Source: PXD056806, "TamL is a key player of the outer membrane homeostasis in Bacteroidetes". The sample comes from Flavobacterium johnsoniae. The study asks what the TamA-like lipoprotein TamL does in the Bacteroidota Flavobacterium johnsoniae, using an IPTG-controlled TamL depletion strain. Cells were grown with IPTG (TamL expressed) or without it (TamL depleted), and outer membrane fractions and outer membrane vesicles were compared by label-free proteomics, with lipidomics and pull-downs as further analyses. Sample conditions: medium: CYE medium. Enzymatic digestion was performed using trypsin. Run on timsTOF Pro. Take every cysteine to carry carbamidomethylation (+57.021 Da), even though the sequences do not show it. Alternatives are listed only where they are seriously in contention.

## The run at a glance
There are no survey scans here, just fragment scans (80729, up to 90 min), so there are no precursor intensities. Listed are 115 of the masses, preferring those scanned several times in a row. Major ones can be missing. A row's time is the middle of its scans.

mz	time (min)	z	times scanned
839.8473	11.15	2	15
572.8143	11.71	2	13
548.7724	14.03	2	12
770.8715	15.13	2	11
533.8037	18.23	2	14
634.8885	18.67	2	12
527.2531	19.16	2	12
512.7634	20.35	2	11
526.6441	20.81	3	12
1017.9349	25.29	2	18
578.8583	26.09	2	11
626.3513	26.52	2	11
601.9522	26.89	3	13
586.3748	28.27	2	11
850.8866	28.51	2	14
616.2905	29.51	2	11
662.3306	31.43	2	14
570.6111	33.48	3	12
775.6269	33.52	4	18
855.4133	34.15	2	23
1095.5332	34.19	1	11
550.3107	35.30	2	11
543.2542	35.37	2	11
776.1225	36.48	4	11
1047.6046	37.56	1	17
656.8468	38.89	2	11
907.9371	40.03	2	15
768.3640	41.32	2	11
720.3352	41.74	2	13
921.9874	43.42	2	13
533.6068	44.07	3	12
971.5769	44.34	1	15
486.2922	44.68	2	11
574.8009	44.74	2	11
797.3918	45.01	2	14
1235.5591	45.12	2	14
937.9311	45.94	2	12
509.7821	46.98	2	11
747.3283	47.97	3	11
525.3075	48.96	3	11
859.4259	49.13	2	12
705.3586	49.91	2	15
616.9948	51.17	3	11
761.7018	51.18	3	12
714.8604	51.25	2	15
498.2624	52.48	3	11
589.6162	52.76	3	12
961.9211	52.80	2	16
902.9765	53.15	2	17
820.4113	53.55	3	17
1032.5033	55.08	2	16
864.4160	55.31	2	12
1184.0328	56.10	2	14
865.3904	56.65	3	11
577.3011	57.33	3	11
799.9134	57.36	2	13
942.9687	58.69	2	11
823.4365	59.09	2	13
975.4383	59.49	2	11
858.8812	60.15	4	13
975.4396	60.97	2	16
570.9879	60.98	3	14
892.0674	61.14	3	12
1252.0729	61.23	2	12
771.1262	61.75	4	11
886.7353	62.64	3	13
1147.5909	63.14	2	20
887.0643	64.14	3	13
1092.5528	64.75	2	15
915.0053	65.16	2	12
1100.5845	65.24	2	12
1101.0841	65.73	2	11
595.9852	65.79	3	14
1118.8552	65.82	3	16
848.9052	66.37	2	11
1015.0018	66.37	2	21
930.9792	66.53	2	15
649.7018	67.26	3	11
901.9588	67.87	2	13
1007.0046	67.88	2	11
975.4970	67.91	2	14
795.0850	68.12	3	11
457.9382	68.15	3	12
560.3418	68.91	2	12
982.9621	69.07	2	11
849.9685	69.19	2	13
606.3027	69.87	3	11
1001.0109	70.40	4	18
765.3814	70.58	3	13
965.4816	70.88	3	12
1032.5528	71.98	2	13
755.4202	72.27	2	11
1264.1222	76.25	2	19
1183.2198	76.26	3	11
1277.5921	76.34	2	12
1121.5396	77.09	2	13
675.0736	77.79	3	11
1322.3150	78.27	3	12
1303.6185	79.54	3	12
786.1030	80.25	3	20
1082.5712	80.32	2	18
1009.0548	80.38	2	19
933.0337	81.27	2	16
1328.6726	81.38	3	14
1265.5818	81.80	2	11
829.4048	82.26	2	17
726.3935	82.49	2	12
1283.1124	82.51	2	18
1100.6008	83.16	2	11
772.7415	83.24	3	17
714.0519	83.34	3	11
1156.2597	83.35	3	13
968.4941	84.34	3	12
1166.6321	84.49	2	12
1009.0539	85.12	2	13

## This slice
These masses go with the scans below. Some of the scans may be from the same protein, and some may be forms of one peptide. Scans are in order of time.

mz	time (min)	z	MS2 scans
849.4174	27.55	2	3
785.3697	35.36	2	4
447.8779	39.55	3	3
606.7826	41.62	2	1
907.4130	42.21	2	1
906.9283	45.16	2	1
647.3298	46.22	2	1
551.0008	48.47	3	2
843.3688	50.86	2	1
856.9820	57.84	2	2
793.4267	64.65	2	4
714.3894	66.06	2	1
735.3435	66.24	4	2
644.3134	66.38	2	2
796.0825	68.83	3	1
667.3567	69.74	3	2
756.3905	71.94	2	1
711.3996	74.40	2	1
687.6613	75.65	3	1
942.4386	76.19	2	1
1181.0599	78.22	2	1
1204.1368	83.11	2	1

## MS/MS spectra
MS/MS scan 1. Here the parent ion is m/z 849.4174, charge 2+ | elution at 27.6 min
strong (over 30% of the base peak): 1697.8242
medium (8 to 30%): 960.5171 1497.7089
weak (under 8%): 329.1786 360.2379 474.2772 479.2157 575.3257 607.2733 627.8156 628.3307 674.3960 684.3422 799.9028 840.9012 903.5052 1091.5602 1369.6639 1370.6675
Peptide matches:
#1 TVQDYMGTQVTGGGRK (99%)
Source protein: GldK (gldK, Q5EGM5)
Identified fragments:
* 329.1786 = b3+
* 360.2379 = y3+
* 474.2772 = y5+
* 575.3257 = y6+
* 607.2733 = b5+
* 627.8156 = y12++
* 674.3960 = y7+
* 840.9012 = p-NH3++
* 903.5052 = y9+
* 960.5171 = y10+
* 1091.5602 = y11+
* 1369.6639 = y13+
* 1370.6675 = y13+ 13C
* 1497.7089 = y14+
* 1697.8242 = p+

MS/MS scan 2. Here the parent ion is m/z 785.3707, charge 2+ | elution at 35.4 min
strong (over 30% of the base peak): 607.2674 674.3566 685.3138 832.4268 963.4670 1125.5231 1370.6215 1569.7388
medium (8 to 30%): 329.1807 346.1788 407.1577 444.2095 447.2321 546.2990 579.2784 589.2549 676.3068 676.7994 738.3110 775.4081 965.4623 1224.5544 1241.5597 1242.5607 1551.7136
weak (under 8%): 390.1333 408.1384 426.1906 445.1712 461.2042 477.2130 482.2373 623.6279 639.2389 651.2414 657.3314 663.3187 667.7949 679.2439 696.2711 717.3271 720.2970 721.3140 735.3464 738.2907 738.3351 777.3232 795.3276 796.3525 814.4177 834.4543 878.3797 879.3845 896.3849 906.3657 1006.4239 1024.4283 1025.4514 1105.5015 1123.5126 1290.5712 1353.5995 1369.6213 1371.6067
Against scan 1, this peptide measures about 128.09 Da lighter. Shared peaks include that scan's b3+ and b5+. Moved by the same mass: that scan's y5+ to 346.1788 (y4+ here), y6+ to 447.2321 (y5+ here), y7+ to 546.2990 (y6+ here), y9+ to 775.4081 (y8+ here), y10+ to 832.4268 (y9+ here).
Peptide matches:
#1 TVQDYMGTQVTGGGR (99%)
Source protein: GldK (gldK, Q5EGM5)
Identified fragments:
* 329.1807 = b3+
* 346.1788 = y4+
* 407.1577 = int QDY
* 426.1906 = b4-H2O+
* 444.2095 = b4+
* 447.2321 = y5+
* 482.2373 = y10++
* 546.2990 = y6+
* 579.2784 = a5+
* 589.2549 = b5-H2O+
* 607.2674 = b5+
* 657.3314 = y7-NH3+
* 674.3566 = y7+
* 676.3068 = y13-H2O++
* 676.7994 = y13-NH3++
* 685.3138 = y13++
* 720.2970 = b6-H2O+
* 738.3110 = b6+
* 775.4081 = y8+
* 777.3232 = b7-H2O+
* 795.3276 = b7+
* 814.4177 = y9-H2O+
* 832.4268 = y9+
* 878.3797 = b8-H2O+
* 879.3845 = b8-H2O+ 13C
* 896.3849 = b8+
* 963.4670 = y10+
* 1006.4239 = b9-H2O+
* 1024.4283 = b9+
* 1105.5015 = b10-H2O+
* 1123.5126 = b10+
* 1224.5544 = b11+
* 1241.5597 = y12+
* 1369.6213 = y13+
* 1569.7388 = p+

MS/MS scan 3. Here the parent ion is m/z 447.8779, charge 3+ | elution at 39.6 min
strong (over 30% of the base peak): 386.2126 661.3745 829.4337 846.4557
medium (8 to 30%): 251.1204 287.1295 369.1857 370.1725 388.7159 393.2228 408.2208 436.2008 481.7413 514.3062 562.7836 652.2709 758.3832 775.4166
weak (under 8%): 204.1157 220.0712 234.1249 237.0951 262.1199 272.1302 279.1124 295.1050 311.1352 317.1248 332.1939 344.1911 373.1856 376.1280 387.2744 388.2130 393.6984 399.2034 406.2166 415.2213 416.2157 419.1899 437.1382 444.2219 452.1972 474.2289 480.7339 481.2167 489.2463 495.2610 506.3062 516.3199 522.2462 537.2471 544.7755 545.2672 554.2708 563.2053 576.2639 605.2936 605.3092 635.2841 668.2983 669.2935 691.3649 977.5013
Peptide matches:
#1 GCFMANFKPNR (99%)
Source protein: GldK (gldK, Q5EGM5)
Identified fragments:
* 251.1204 = int FM-CO
* 272.1302 = y2-NH3+
* 279.1124 = int FM
* 317.1248 = int MAN
* 369.1857 = y3-NH3+
* 386.2126 = y3+
* 388.2130 = y6++
* 415.2213 = y7-NH3++
* 480.7339 = y8-NH3++
* 489.2463 = y8++
* 514.3062 = y4+
* 554.2708 = y9-NH3++
* 562.7836 = y9++
* 661.3745 = y5+
* 758.3832 = y6-NH3+
* 775.4166 = y6+
* 829.4337 = y7-NH3+
* 846.4557 = y7+
* 977.5013 = y8+

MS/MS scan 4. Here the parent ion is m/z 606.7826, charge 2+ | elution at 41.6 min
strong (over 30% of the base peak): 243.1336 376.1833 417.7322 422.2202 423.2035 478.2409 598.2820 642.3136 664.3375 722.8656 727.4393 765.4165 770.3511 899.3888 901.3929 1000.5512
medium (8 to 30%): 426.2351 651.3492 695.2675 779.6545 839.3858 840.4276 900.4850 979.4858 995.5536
Peptide matches:
#1 EAIEEYMATR (90%)
Source protein: Filamentation induced by cAMP protein Fic (Fjoh_4508, A5FBB3)
Identified fragments:
* 478.2409 = y4+
* 770.3511 = y6+
* 899.3888 = y7+

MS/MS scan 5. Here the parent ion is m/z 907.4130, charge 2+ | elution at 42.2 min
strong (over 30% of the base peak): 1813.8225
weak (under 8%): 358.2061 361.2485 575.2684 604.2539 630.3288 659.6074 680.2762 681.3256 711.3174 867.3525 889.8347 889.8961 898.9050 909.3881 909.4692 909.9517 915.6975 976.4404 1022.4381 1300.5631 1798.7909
Peptide matches:
#1 KGGSIADYAFNDSEPDK (60%)
#2 another sequence or form (40%)
Source protein: GldK (gldK, Q5EGM5), if the peptide is right
Identified fragments:
* 575.2684 = y5+
* 898.9050 = p-NH3++
* 1022.4381 = y9+
* 1813.8225 = p+

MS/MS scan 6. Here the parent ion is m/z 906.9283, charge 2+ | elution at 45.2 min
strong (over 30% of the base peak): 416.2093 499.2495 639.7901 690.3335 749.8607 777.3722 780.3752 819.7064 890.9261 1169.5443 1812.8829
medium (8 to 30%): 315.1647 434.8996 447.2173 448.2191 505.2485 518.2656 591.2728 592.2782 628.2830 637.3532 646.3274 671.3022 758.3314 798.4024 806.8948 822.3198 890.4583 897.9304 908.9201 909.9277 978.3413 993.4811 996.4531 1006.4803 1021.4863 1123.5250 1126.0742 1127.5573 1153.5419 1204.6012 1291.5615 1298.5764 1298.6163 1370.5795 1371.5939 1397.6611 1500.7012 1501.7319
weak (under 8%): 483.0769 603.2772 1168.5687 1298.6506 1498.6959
Peptide matches:
#1 NSITTQYDLSVSGGNEK (99%)
Source protein: SusC-like TonB-dependent receptor (Fjoh_3945, A5FCW4)
Identified fragments:
* 315.1647 = b3+
* 416.2093 = b4+
* 447.2173 = y4+
* 499.2495 = b5-H2O+
* 591.2728 = y6+
* 628.2830 = b6-NH3+
* 639.7901 = y12-H2O++
* 690.3335 = y7+
* 749.8607 = y14++
* 777.3722 = y8+
* 890.4583 = y9+
* 897.9304 = p-H2O++
* 1123.5250 = b10+
* 1168.5687 = y11+
* 1204.6012 = b11-H2O+
* 1397.6611 = y13+
* 1498.6959 = y14+

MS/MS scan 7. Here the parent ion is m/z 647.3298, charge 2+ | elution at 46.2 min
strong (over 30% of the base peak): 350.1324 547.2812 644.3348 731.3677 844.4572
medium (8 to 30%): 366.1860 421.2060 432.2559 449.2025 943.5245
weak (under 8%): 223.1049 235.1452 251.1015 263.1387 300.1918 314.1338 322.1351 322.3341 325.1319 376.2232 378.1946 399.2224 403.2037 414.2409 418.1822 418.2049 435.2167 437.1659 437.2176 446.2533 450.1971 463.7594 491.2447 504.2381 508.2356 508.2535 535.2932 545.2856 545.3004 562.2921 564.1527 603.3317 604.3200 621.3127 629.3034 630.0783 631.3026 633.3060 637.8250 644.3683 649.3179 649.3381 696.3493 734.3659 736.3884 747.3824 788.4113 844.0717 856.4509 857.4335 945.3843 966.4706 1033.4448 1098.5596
Peptide matches: none found

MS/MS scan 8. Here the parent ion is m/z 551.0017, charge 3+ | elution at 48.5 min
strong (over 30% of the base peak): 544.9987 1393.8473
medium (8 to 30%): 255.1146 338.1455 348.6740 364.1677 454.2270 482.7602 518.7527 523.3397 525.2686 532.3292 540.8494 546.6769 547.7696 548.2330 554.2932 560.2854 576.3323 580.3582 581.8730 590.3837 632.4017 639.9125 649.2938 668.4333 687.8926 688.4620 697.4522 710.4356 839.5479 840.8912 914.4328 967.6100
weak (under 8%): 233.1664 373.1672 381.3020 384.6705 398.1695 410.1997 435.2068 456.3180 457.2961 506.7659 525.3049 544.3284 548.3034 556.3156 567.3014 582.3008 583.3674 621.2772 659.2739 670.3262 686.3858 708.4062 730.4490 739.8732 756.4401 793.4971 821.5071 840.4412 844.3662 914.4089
Peptide matches:
#1 EKDVVLQLNRPVIK (99%)
Source protein: Type II restriction enzyme (Fjoh_3075, A5FFC1)
Identified fragments:
* 373.1672 = b3+
* 454.2270 = b4-H2O+
* 456.3180 = y4+
* 532.3292 = y9-NH3++
* 540.8494 = y9++
* 544.9987 = p-H2O+++
* 581.8730 = y10-NH3++
* 590.3837 = y10++
* 639.9125 = y11++
* 687.8926 = b12-NH3++
* 839.5479 = y7+
* 967.6100 = y8+
* 1393.8473 = y12+

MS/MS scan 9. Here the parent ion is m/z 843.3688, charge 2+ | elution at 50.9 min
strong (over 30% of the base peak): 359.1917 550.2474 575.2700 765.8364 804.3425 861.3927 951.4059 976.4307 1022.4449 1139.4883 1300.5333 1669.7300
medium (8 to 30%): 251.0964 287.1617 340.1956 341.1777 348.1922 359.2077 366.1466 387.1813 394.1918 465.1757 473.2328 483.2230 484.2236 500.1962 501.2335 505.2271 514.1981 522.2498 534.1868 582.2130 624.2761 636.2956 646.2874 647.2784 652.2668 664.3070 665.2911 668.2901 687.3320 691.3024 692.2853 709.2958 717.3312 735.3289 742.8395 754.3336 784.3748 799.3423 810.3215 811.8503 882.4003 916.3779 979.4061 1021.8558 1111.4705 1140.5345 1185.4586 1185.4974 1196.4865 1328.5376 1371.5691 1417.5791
Peptide matches:
#1 GGSIADYAFNDSEPDK (99%)
Source protein: GldK (gldK, Q5EGM5)
Identified fragments:
* 341.1777 = y3-H2O+
* 359.1917 = y3+
* 473.2328 = a6+
* 483.2230 = b6-H2O+
* 501.2335 = b6+
* 575.2700 = y5+
* 646.2874 = b7-H2O+
* 717.3312 = b8-H2O+
* 735.3289 = b8+
* 742.8395 = y13++
* 804.3425 = y7+
* 882.4003 = b9+
* 951.4059 = y8+
* 979.4061 = b10-NH3+
* 1022.4449 = y9+
* 1111.4705 = b11+
* 1185.4974 = y10+
* 1300.5333 = y11+
* 1371.5691 = y12+

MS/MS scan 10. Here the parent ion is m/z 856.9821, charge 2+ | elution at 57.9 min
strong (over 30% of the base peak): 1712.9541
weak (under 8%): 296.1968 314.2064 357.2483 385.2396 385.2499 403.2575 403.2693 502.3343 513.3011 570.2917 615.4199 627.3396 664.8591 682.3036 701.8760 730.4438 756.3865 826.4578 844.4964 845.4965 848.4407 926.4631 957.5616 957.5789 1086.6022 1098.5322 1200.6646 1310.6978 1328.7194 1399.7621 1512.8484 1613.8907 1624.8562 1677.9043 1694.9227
Peptide matches:
#1 VTLAQNELNDLVQKK (99%)
Source protein: Outer membrane protein beta-barrel domain-containing protein (Fjoh_1789, A5FIZ8)
Identified fragments:
* 296.1968 = b3-H2O+
* 314.2064 = b3+
* 357.2483 = a4+
* 385.2396 = b4+
* 403.2693 = y3+
* 502.3343 = y4+
* 513.3011 = b5+
* 615.4199 = y5+
* 627.3396 = b6+
* 664.8591 = y11++
* 730.4438 = y6+
* 756.3865 = b7+
* 844.4964 = y7+
* 957.5789 = y8+
* 1086.6022 = y9+
* 1098.5322 = b10+
* 1200.6646 = y10+
* 1310.6978 = b12+
* 1328.7194 = y11+
* 1399.7621 = y12+
* 1512.8484 = y13+
* 1613.8907 = y14+
* 1712.9541 = p+

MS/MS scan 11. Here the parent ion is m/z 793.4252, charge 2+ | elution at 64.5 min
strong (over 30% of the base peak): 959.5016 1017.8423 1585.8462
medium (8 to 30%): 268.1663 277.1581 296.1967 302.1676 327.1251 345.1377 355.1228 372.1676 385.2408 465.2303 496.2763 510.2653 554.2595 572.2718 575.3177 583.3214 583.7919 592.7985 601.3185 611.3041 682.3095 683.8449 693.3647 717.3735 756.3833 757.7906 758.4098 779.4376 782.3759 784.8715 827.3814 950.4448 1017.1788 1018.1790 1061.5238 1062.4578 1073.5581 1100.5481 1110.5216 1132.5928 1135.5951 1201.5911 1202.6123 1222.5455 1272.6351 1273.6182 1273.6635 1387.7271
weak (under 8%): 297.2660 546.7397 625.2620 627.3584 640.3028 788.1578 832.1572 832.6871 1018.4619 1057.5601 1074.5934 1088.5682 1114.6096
Relative to scan 10, this peptide measures about 127.11 Da lighter. The peaks in common include scan 10's b4+ and b7+. Moved by the same mass: scan 10's y7+ to 717.3735 (y6+ here), y9+ to 959.5016 (y8+ here), y10+ to 1073.5581 (y9+ here), y11+ to 1201.5911 (y10+ here), y12+ to 1272.6351 (y11+ here).
Peptide matches:
#1 VTLAQNELNDLVQ(deam)K (50%)
#2 VTLAQNELN(deam)DLVQK (45%)
Same sequence; the site is what is uncertain.
Source protein: Outer membrane protein beta-barrel domain-containing protein (Fjoh_1789, A5FIZ8)
Identified fragments (top candidate):
* 296.1967 = b3-H2O+
* 385.2408 = b4+
* 496.2763 = b5-NH3+
* 592.7985 = y10-NH3++
* 601.3185 = y10++
* 627.3584 = b6+
* 693.3647 = y12++
* 717.3735 = y6+
* 756.3833 = b7+
* 959.5016 = y8+
* 1073.5581 = y9+
* 1201.5911 = y10+
* 1272.6351 = y11+

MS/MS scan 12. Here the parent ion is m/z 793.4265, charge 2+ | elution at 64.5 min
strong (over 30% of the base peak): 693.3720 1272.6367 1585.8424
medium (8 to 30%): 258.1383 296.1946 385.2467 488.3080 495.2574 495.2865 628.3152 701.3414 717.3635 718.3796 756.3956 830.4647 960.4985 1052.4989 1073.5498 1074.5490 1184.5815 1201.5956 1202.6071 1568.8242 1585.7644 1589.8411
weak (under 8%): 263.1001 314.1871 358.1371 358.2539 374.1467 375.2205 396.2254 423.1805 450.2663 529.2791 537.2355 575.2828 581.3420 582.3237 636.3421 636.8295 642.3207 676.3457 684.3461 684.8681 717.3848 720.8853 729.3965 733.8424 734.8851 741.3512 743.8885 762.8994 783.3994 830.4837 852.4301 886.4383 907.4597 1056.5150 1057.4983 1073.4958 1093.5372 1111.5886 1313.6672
Against scan 10, this peptide measures about 127.11 Da lighter. The peaks in common include that scan's b4+ and b7+. Moved by the same mass: scan 10's y4+ to 375.2205 (y3+ here), y5+ to 488.3080 (y4+ here), y7+ to 717.3848 (y6+ here), y8+ to 830.4647 (y7+ here), y10+ to 1073.5498 (y9+ here).
Peptide matches:
#1 VTLAQNELNDLVQ(deam)K (95%)
Source protein: Outer membrane protein beta-barrel domain-containing protein (Fjoh_1789, A5FIZ8)
Identified fragments:
* 296.1946 = b3-H2O+
* 375.2205 = y3+
* 385.2467 = b4+
* 488.3080 = y4+
* 495.2865 = b5-H2O+
* 628.3152 = y11-NH3++
* 636.8295 = y11++
* 693.3720 = y12++
* 717.3848 = y6+
* 734.8851 = y13-H2O++
* 743.8885 = y13++
* 756.3956 = b7+
* 830.4647 = y7+
* 852.4301 = b8-NH3+
* 1056.5150 = y9-NH3+
* 1073.5498 = y9+
* 1074.5490 = y9+ 13C
* 1184.5815 = y10-NH3+
* 1201.5956 = y10+
* 1202.6071 = y10+ 13C
* 1272.6367 = y11+
* 1585.8424 = p+

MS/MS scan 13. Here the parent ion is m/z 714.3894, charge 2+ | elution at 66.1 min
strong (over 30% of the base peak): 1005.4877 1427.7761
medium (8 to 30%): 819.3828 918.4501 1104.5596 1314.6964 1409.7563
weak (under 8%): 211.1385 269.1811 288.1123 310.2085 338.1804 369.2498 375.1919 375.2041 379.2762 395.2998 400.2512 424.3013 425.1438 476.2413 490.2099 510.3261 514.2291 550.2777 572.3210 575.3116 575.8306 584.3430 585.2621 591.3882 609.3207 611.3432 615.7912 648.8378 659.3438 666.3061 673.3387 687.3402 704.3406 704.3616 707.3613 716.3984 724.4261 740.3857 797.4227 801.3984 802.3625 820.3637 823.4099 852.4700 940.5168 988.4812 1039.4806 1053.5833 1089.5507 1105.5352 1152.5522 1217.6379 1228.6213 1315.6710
Peptide matches:
#1 LPLVSVDESLAER (99%)
Source protein: 4-hydroxy-tetrahydrodipicolinate synthase (dapA, A5FE82)
Identified fragments:
* 375.2041 = y3+
* 510.3261 = b5+
* 575.3116 = y5+
* 591.3882 = b6-H2O+
* 609.3207 = y11++
* 611.3432 = int PLVSVD
* 648.8378 = y12-H2O++
* 687.3402 = y6-NH3+
* 704.3616 = y6+
* 724.4261 = b7+
* 802.3625 = y7-NH3+
* 819.3828 = y7+
* 918.4501 = y8+
* 940.5168 = b9+
* 1005.4877 = y9+
* 1053.5833 = b10+
* 1104.5596 = y10+
* 1217.6379 = y11+
* 1314.6964 = y12+
* 1427.7761 = p+

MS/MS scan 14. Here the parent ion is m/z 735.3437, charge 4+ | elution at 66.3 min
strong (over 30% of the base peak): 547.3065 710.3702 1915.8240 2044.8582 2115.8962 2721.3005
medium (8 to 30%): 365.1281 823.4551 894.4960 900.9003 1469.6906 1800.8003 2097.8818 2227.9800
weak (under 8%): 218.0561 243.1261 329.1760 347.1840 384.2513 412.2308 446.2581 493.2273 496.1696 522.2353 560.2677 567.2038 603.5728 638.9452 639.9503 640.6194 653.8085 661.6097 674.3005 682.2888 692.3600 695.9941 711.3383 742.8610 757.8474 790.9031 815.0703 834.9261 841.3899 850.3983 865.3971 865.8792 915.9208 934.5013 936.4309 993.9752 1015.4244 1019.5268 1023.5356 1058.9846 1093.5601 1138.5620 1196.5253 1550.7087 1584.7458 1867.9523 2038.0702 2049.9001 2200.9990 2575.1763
Peptide matches:
#1 GCFMANFKPNRGDYAADEALYTVEAK (90%)
Source protein: GldK (gldK, Q5EGM5)
Identified fragments:
* 218.0561 = b2+
* 365.1281 = b3+
* 412.2308 = y7++
* 446.2581 = y4+
* 493.2273 = int YTVE
* 496.1696 = b4+
* 547.3065 = y5+
* 567.2038 = b5+
* 682.2888 = b18+++
* 692.3600 = y6-H2O+
* 710.3702 = y6+
* 815.0703 = y22+++
* 823.4551 = y7+
* 894.4960 = y8+
* 900.9003 = b16++
* 1023.5356 = y9+
* 1138.5620 = y10+
* 1196.5253 = b21++
* 1800.8003 = b16+
* 1915.8240 = b17+
* 2044.8582 = b18+
* 2097.8818 = b19-H2O+
* 2115.8962 = b19+
* 2721.3005 = y24+

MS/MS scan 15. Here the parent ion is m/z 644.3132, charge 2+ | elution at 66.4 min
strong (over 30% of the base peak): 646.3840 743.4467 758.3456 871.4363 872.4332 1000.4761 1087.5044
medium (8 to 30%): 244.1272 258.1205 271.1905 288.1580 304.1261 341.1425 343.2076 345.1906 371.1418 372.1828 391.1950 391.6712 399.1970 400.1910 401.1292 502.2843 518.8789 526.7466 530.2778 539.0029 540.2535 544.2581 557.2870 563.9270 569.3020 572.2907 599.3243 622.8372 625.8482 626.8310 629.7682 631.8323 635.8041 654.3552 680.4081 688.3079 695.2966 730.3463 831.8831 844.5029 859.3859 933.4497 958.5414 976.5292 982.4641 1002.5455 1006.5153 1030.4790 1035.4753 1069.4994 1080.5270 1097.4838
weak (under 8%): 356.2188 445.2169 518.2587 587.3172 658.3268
Peptide matches:
#1 SLSELDSYFAR (90%)
Source protein: SusC-like TonB-dependent receptor (Fjoh_3945, A5FCW4)
Identified fragments:
* 288.1580 = b3+
* 530.2778 = b5+
* 544.2581 = y9++
* 635.8041 = p-NH3++
* 758.3456 = y6+
* 871.4363 = y7+
* 982.4641 = y8-H2O+
* 1000.4761 = y8+
* 1069.4994 = y9-H2O+
* 1087.5044 = y9+

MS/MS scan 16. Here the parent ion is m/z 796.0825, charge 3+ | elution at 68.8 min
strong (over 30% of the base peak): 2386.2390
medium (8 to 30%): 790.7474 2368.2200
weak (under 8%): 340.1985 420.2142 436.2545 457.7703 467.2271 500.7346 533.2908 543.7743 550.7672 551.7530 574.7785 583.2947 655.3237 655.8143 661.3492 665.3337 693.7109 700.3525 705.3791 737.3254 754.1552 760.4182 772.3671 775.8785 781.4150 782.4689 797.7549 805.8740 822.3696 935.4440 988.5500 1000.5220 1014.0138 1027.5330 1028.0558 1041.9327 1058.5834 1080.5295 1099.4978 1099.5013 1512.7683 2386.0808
Peptide matches:
#1 EEKEALKEEIEAINVQLSEGK (90%)
Source protein: Outer membrane protein beta-barrel domain-containing protein (Fjoh_1789, A5FIZ8)
Identified fragments:
* 420.2142 = y4+
* 533.2908 = y5+
* 543.7743 = b9++
* 655.8143 = b11-H2O++
* 661.3492 = y6+
* 700.3525 = b6+
* 760.4182 = y7+
* 1000.5220 = y18++
* 1027.5330 = b18++
* 1058.5834 = y10+
* 1512.7683 = b13+
* 2386.2390 = p+

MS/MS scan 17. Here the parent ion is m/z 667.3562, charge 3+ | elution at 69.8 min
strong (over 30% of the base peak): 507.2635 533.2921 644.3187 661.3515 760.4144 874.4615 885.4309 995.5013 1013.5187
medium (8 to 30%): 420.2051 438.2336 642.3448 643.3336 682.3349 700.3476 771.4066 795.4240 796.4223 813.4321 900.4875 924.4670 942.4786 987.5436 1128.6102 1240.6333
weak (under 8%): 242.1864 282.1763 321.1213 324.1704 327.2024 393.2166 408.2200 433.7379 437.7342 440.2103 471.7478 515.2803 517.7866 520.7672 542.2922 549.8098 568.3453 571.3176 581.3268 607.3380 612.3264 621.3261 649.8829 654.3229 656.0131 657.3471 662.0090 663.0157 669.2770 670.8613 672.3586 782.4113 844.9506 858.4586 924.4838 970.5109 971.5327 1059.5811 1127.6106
Compared with scan 16, this peptide measures about 386.18 Da lighter. The peaks in common include that scan's y4+, y5+, y6+ and y7+.
Peptide matches:
#1 EALKEEIEAINVQLSEGK (99%)
Source protein: Outer membrane protein beta-barrel domain-containing protein (Fjoh_1789, A5FIZ8)
Identified fragments:
* 242.1864 = int LK
* 327.2024 = int INV
* 420.2051 = y4+
* 437.7342 = y8++
* 471.7478 = b8++
* 507.2635 = b9++
* 515.2803 = y5-H2O+
* 533.2921 = y5+
* 571.3176 = b5+
* 642.3448 = y12-NH3++
* 643.3336 = y6-H2O+
* 644.3187 = y6-NH3+
* 661.3515 = y6+
* 672.3586 = a6+
* 682.3349 = b6-H2O+
* 700.3476 = b6+
* 760.4144 = y7+
* 782.4113 = b14-NH3++
* 795.4240 = b7-H2O+
* 796.4223 = b7-NH3+
* 813.4321 = b7+
* 874.4615 = y8+
* 900.4875 = y16++
* 924.4670 = b8-H2O+
* 942.4786 = b8+
* 970.5109 = y9-NH3+
* 987.5436 = y9+
* 995.5013 = b9-H2O+
* 1013.5187 = b9+
* 1240.6333 = b11+

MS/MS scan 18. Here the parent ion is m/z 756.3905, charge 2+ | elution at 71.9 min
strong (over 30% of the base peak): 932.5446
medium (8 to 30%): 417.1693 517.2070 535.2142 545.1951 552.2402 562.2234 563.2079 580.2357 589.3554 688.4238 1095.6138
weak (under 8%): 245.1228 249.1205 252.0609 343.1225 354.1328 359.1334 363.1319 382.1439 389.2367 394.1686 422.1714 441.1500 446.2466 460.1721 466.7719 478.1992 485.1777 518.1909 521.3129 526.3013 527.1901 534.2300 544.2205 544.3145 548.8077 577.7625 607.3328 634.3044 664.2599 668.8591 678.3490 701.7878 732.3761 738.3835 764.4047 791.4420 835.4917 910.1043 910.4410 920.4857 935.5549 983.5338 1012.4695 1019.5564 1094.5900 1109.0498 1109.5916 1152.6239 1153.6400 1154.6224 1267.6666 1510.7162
Peptide matches:
#1 SASNGYPFVSIIEK (99%)
Source protein: Uncharacterized protein (SAMN05444388_108190, A0A1M6PS44)
Identified fragments:
* 343.1225 = b4-NH3+
* 389.2367 = y3+
* 417.1693 = b5+
* 466.7719 = y8++
* 544.3145 = int PFVSI
* 552.2402 = a6+
* 562.2234 = b6-H2O+
* 563.2079 = b6-NH3+
* 580.2357 = b6+
* 589.3554 = y5+
* 688.4238 = y6+
* 835.4917 = y7+
* 932.5446 = y8+
* 1095.6138 = y9+
* 1152.6239 = y10+

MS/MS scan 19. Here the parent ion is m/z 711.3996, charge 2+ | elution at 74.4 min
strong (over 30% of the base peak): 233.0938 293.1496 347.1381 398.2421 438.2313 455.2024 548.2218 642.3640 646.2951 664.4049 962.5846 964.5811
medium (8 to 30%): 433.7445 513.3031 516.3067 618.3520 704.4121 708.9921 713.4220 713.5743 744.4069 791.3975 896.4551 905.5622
Peptide matches:
#1 MTNLGQIILQYK (99%)
Source protein: Type II restriction enzyme (Fjoh_3075, A5FFC1)
Identified fragments:
* 233.0938 = b2+
* 293.1496 = y2-NH3+
* 347.1381 = b3+
* 438.2313 = y3+
* 664.4049 = y5+
* 905.5622 = y7+
* 962.5846 = y8+

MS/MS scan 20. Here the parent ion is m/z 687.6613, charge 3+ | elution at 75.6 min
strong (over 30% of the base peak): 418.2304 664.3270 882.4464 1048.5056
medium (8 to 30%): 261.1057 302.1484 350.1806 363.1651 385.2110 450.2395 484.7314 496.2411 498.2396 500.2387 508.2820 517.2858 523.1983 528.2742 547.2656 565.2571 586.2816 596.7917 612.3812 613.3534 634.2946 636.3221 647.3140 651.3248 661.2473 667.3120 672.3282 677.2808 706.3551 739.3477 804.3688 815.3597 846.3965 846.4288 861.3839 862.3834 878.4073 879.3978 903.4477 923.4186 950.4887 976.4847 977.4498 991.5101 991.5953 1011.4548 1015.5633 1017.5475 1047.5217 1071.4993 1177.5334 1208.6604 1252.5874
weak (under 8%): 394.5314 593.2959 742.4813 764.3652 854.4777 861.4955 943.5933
Peptide matches:
#1 TTSQFVFAMGLNNTMVDGK (85%)
#2 another sequence or form (15%)
Source protein: Outer membrane protein beta-barrel domain-containing protein (Fjoh_1789, A5FIZ8)
Identified fragments:
* 363.1651 = int SQF
* 418.2304 = y4+
* 496.2411 = y9++
* 565.2571 = b5+
* 647.3140 = b6-NH3+
* 664.3270 = b6+
* 764.3652 = y7+
* 861.3839 = y8-NH3+
* 862.3834 = y8-NH3+ 13C
* 878.4073 = y8+
* 882.4464 = b8+
* 1048.5056 = y10+

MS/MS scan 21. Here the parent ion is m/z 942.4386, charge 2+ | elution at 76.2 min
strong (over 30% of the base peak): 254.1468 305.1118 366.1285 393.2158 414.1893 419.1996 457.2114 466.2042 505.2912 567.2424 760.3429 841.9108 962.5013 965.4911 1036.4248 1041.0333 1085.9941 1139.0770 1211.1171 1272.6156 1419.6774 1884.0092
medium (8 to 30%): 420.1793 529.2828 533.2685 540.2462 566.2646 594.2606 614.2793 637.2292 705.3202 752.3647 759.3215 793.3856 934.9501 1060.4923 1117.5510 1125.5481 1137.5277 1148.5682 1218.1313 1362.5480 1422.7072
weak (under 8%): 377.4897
Peptide matches:
#1 SDYVFFYNDDLLSSAK (90%)
Source protein: SusC-like TonB-dependent receptor (Fjoh_3945, A5FCW4)
Identified fragments:
* 366.1285 = b3+
* 505.2912 = y5+
* 594.2606 = b5-H2O+
* 759.3215 = b6+
* 1036.4248 = b8+
* 1125.5481 = y10+
* 1272.6156 = y11+
* 1362.5480 = b11-NH3+
* 1419.6774 = y12+

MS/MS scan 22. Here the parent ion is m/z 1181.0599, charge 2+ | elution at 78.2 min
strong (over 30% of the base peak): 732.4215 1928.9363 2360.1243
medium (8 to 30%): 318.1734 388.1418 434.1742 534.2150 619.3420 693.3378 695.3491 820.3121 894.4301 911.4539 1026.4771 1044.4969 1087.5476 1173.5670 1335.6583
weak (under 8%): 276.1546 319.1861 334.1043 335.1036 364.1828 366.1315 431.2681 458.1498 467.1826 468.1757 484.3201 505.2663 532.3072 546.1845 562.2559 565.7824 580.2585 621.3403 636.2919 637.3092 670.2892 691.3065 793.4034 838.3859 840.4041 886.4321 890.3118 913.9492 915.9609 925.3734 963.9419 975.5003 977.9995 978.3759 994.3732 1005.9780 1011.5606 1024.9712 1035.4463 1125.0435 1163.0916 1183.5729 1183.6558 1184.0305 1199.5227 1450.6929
Peptide matches:
#1 TSYDIIFADPPYGLDQAAFEK (90%)
Source protein: 16S rRNA (Guanine(966)-N(2))-methyltransferase RsmD (SAMN05444388_11417, A0A1M5UJ91)
Identified fragments:
* 276.1546 = y2+
* 467.1826 = b4+
* 562.2559 = b5-H2O+
* 580.2585 = b5+
* 693.3378 = b6+
* 840.4041 = b7+
* 911.4539 = b8+
* 1026.4771 = b9+
* 1335.6583 = y12+
* 1450.6929 = y13+

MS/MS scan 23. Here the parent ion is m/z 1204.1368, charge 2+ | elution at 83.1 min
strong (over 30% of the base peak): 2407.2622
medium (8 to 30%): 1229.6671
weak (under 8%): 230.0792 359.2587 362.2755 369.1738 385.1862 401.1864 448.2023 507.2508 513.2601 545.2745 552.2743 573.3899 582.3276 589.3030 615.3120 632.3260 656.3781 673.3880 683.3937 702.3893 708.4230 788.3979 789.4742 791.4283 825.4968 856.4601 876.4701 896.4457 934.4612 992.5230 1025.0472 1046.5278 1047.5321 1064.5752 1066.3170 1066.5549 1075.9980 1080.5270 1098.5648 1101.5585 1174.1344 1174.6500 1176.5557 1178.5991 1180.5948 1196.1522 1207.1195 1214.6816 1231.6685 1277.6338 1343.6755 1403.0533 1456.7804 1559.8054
Peptide matches:
#1 GVSGSSILSYLNPDDIESITVLK (90%)
Source protein: SusC-like TonB-dependent receptor (Fjoh_3945, A5FCW4)
Identified fragments:
* 359.2587 = y3+
* 573.3899 = y5+
* 788.3979 = b9+
* 789.4742 = y7+
* 1046.5278 = b11-H2O+
* 1047.5321 = b11-H2O+ 13C
* 1064.5752 = b11+
* 1178.5991 = b12+
* 1229.6671 = y11+
* 1343.6755 = y12+
* 1456.7804 = y13+
* 2407.2622 = p+

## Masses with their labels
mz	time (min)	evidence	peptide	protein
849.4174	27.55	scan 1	TVQDYMGTQVTGGGRK	gldK
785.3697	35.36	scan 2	TVQDYMGTQVTGGGR	gldK
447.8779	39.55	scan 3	GCFMANFKPNR	gldK
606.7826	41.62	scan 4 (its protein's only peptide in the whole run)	EAIEEYMATR	Filamentation induced by cAMP protein Fic (A5FBB3) (rests on one peptide)
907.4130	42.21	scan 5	KGGSIADYAFNDSEPDK (uncertain)	gldK, if the peptide is right
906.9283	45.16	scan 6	NSITTQYDLSVSGGNEK	SusC-like TonB-dependent receptor (A5FCW4)
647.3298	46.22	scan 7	unlabelled	-
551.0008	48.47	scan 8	EKDVVLQLNRPVIK	Type II restriction enzyme (A5FFC1)
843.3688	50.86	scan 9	GGSIADYAFNDSEPDK	gldK
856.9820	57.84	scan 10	VTLAQNELNDLVQKK	Outer membrane protein beta-barrel domain-containing protein (A5FIZ8)
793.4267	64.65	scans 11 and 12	VTLAQNELNDLVQ(deam)K	Outer membrane protein beta-barrel domain-containing protein (A5FIZ8)
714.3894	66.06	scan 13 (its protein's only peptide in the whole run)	LPLVSVDESLAER	dapA (rests on one peptide)
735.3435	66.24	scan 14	GCFMANFKPNRGDYAADEALYTVEAK	gldK
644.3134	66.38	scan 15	SLSELDSYFAR	SusC-like TonB-dependent receptor (A5FCW4)
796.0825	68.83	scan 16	EEKEALKEEIEAINVQLSEGK	Outer membrane protein beta-barrel domain-containing protein (A5FIZ8)
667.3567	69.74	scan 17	EALKEEIEAINVQLSEGK	Outer membrane protein beta-barrel domain-containing protein (A5FIZ8)
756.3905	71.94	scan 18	SASNGYPFVSIIEK	Uncharacterized protein (A0A1M6PS44)
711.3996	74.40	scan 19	MTNLGQIILQYK	Type II restriction enzyme (A5FFC1)
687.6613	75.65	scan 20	TTSQFVFAMGLNNTMVDGK	Outer membrane protein beta-barrel domain-containing protein (A5FIZ8)
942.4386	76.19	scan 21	SDYVFFYNDDLLSSAK	SusC-like TonB-dependent receptor (A5FCW4)
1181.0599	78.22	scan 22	TSYDIIFADPPYGLDQAAFEK	16S rRNA (Guanine(966)-N(2))-methyltransferase RsmD (A0A1M5UJ91)
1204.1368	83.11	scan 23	GVSGSSILSYLNPDDIESITVLK	SusC-like TonB-dependent receptor (A5FCW4)

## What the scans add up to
- Scans 1, 2, 3, 9 and 14: 5 peptides of GldK (gldK, Q5EGM5). These scans cover residues 122-137, 342-367 and 449-464 of its 464 residues. Scan 5 may belong here too.
- Scans 6, 15, 21 and 23: 4 peptides of SusC-like TonB-dependent receptor (Fjoh_3945, A5FCW4). These scans cover residues 69-84, 303-325, 449-465 and 621-631 of its 1189 residues.
- Scans 8 and 19: 2 peptides of Type II restriction enzyme (Fjoh_3075, A5FFC1). These scans cover residues 1-12 and 363-376 of its 414 residues.
- Scans 10, 11, 12, 16, 17 and 20: 5 peptides of Outer membrane protein beta-barrel domain-containing protein (Fjoh_1789, A5FIZ8). These scans cover residues 42-62, 87-101 and 134-152 of its 342 residues.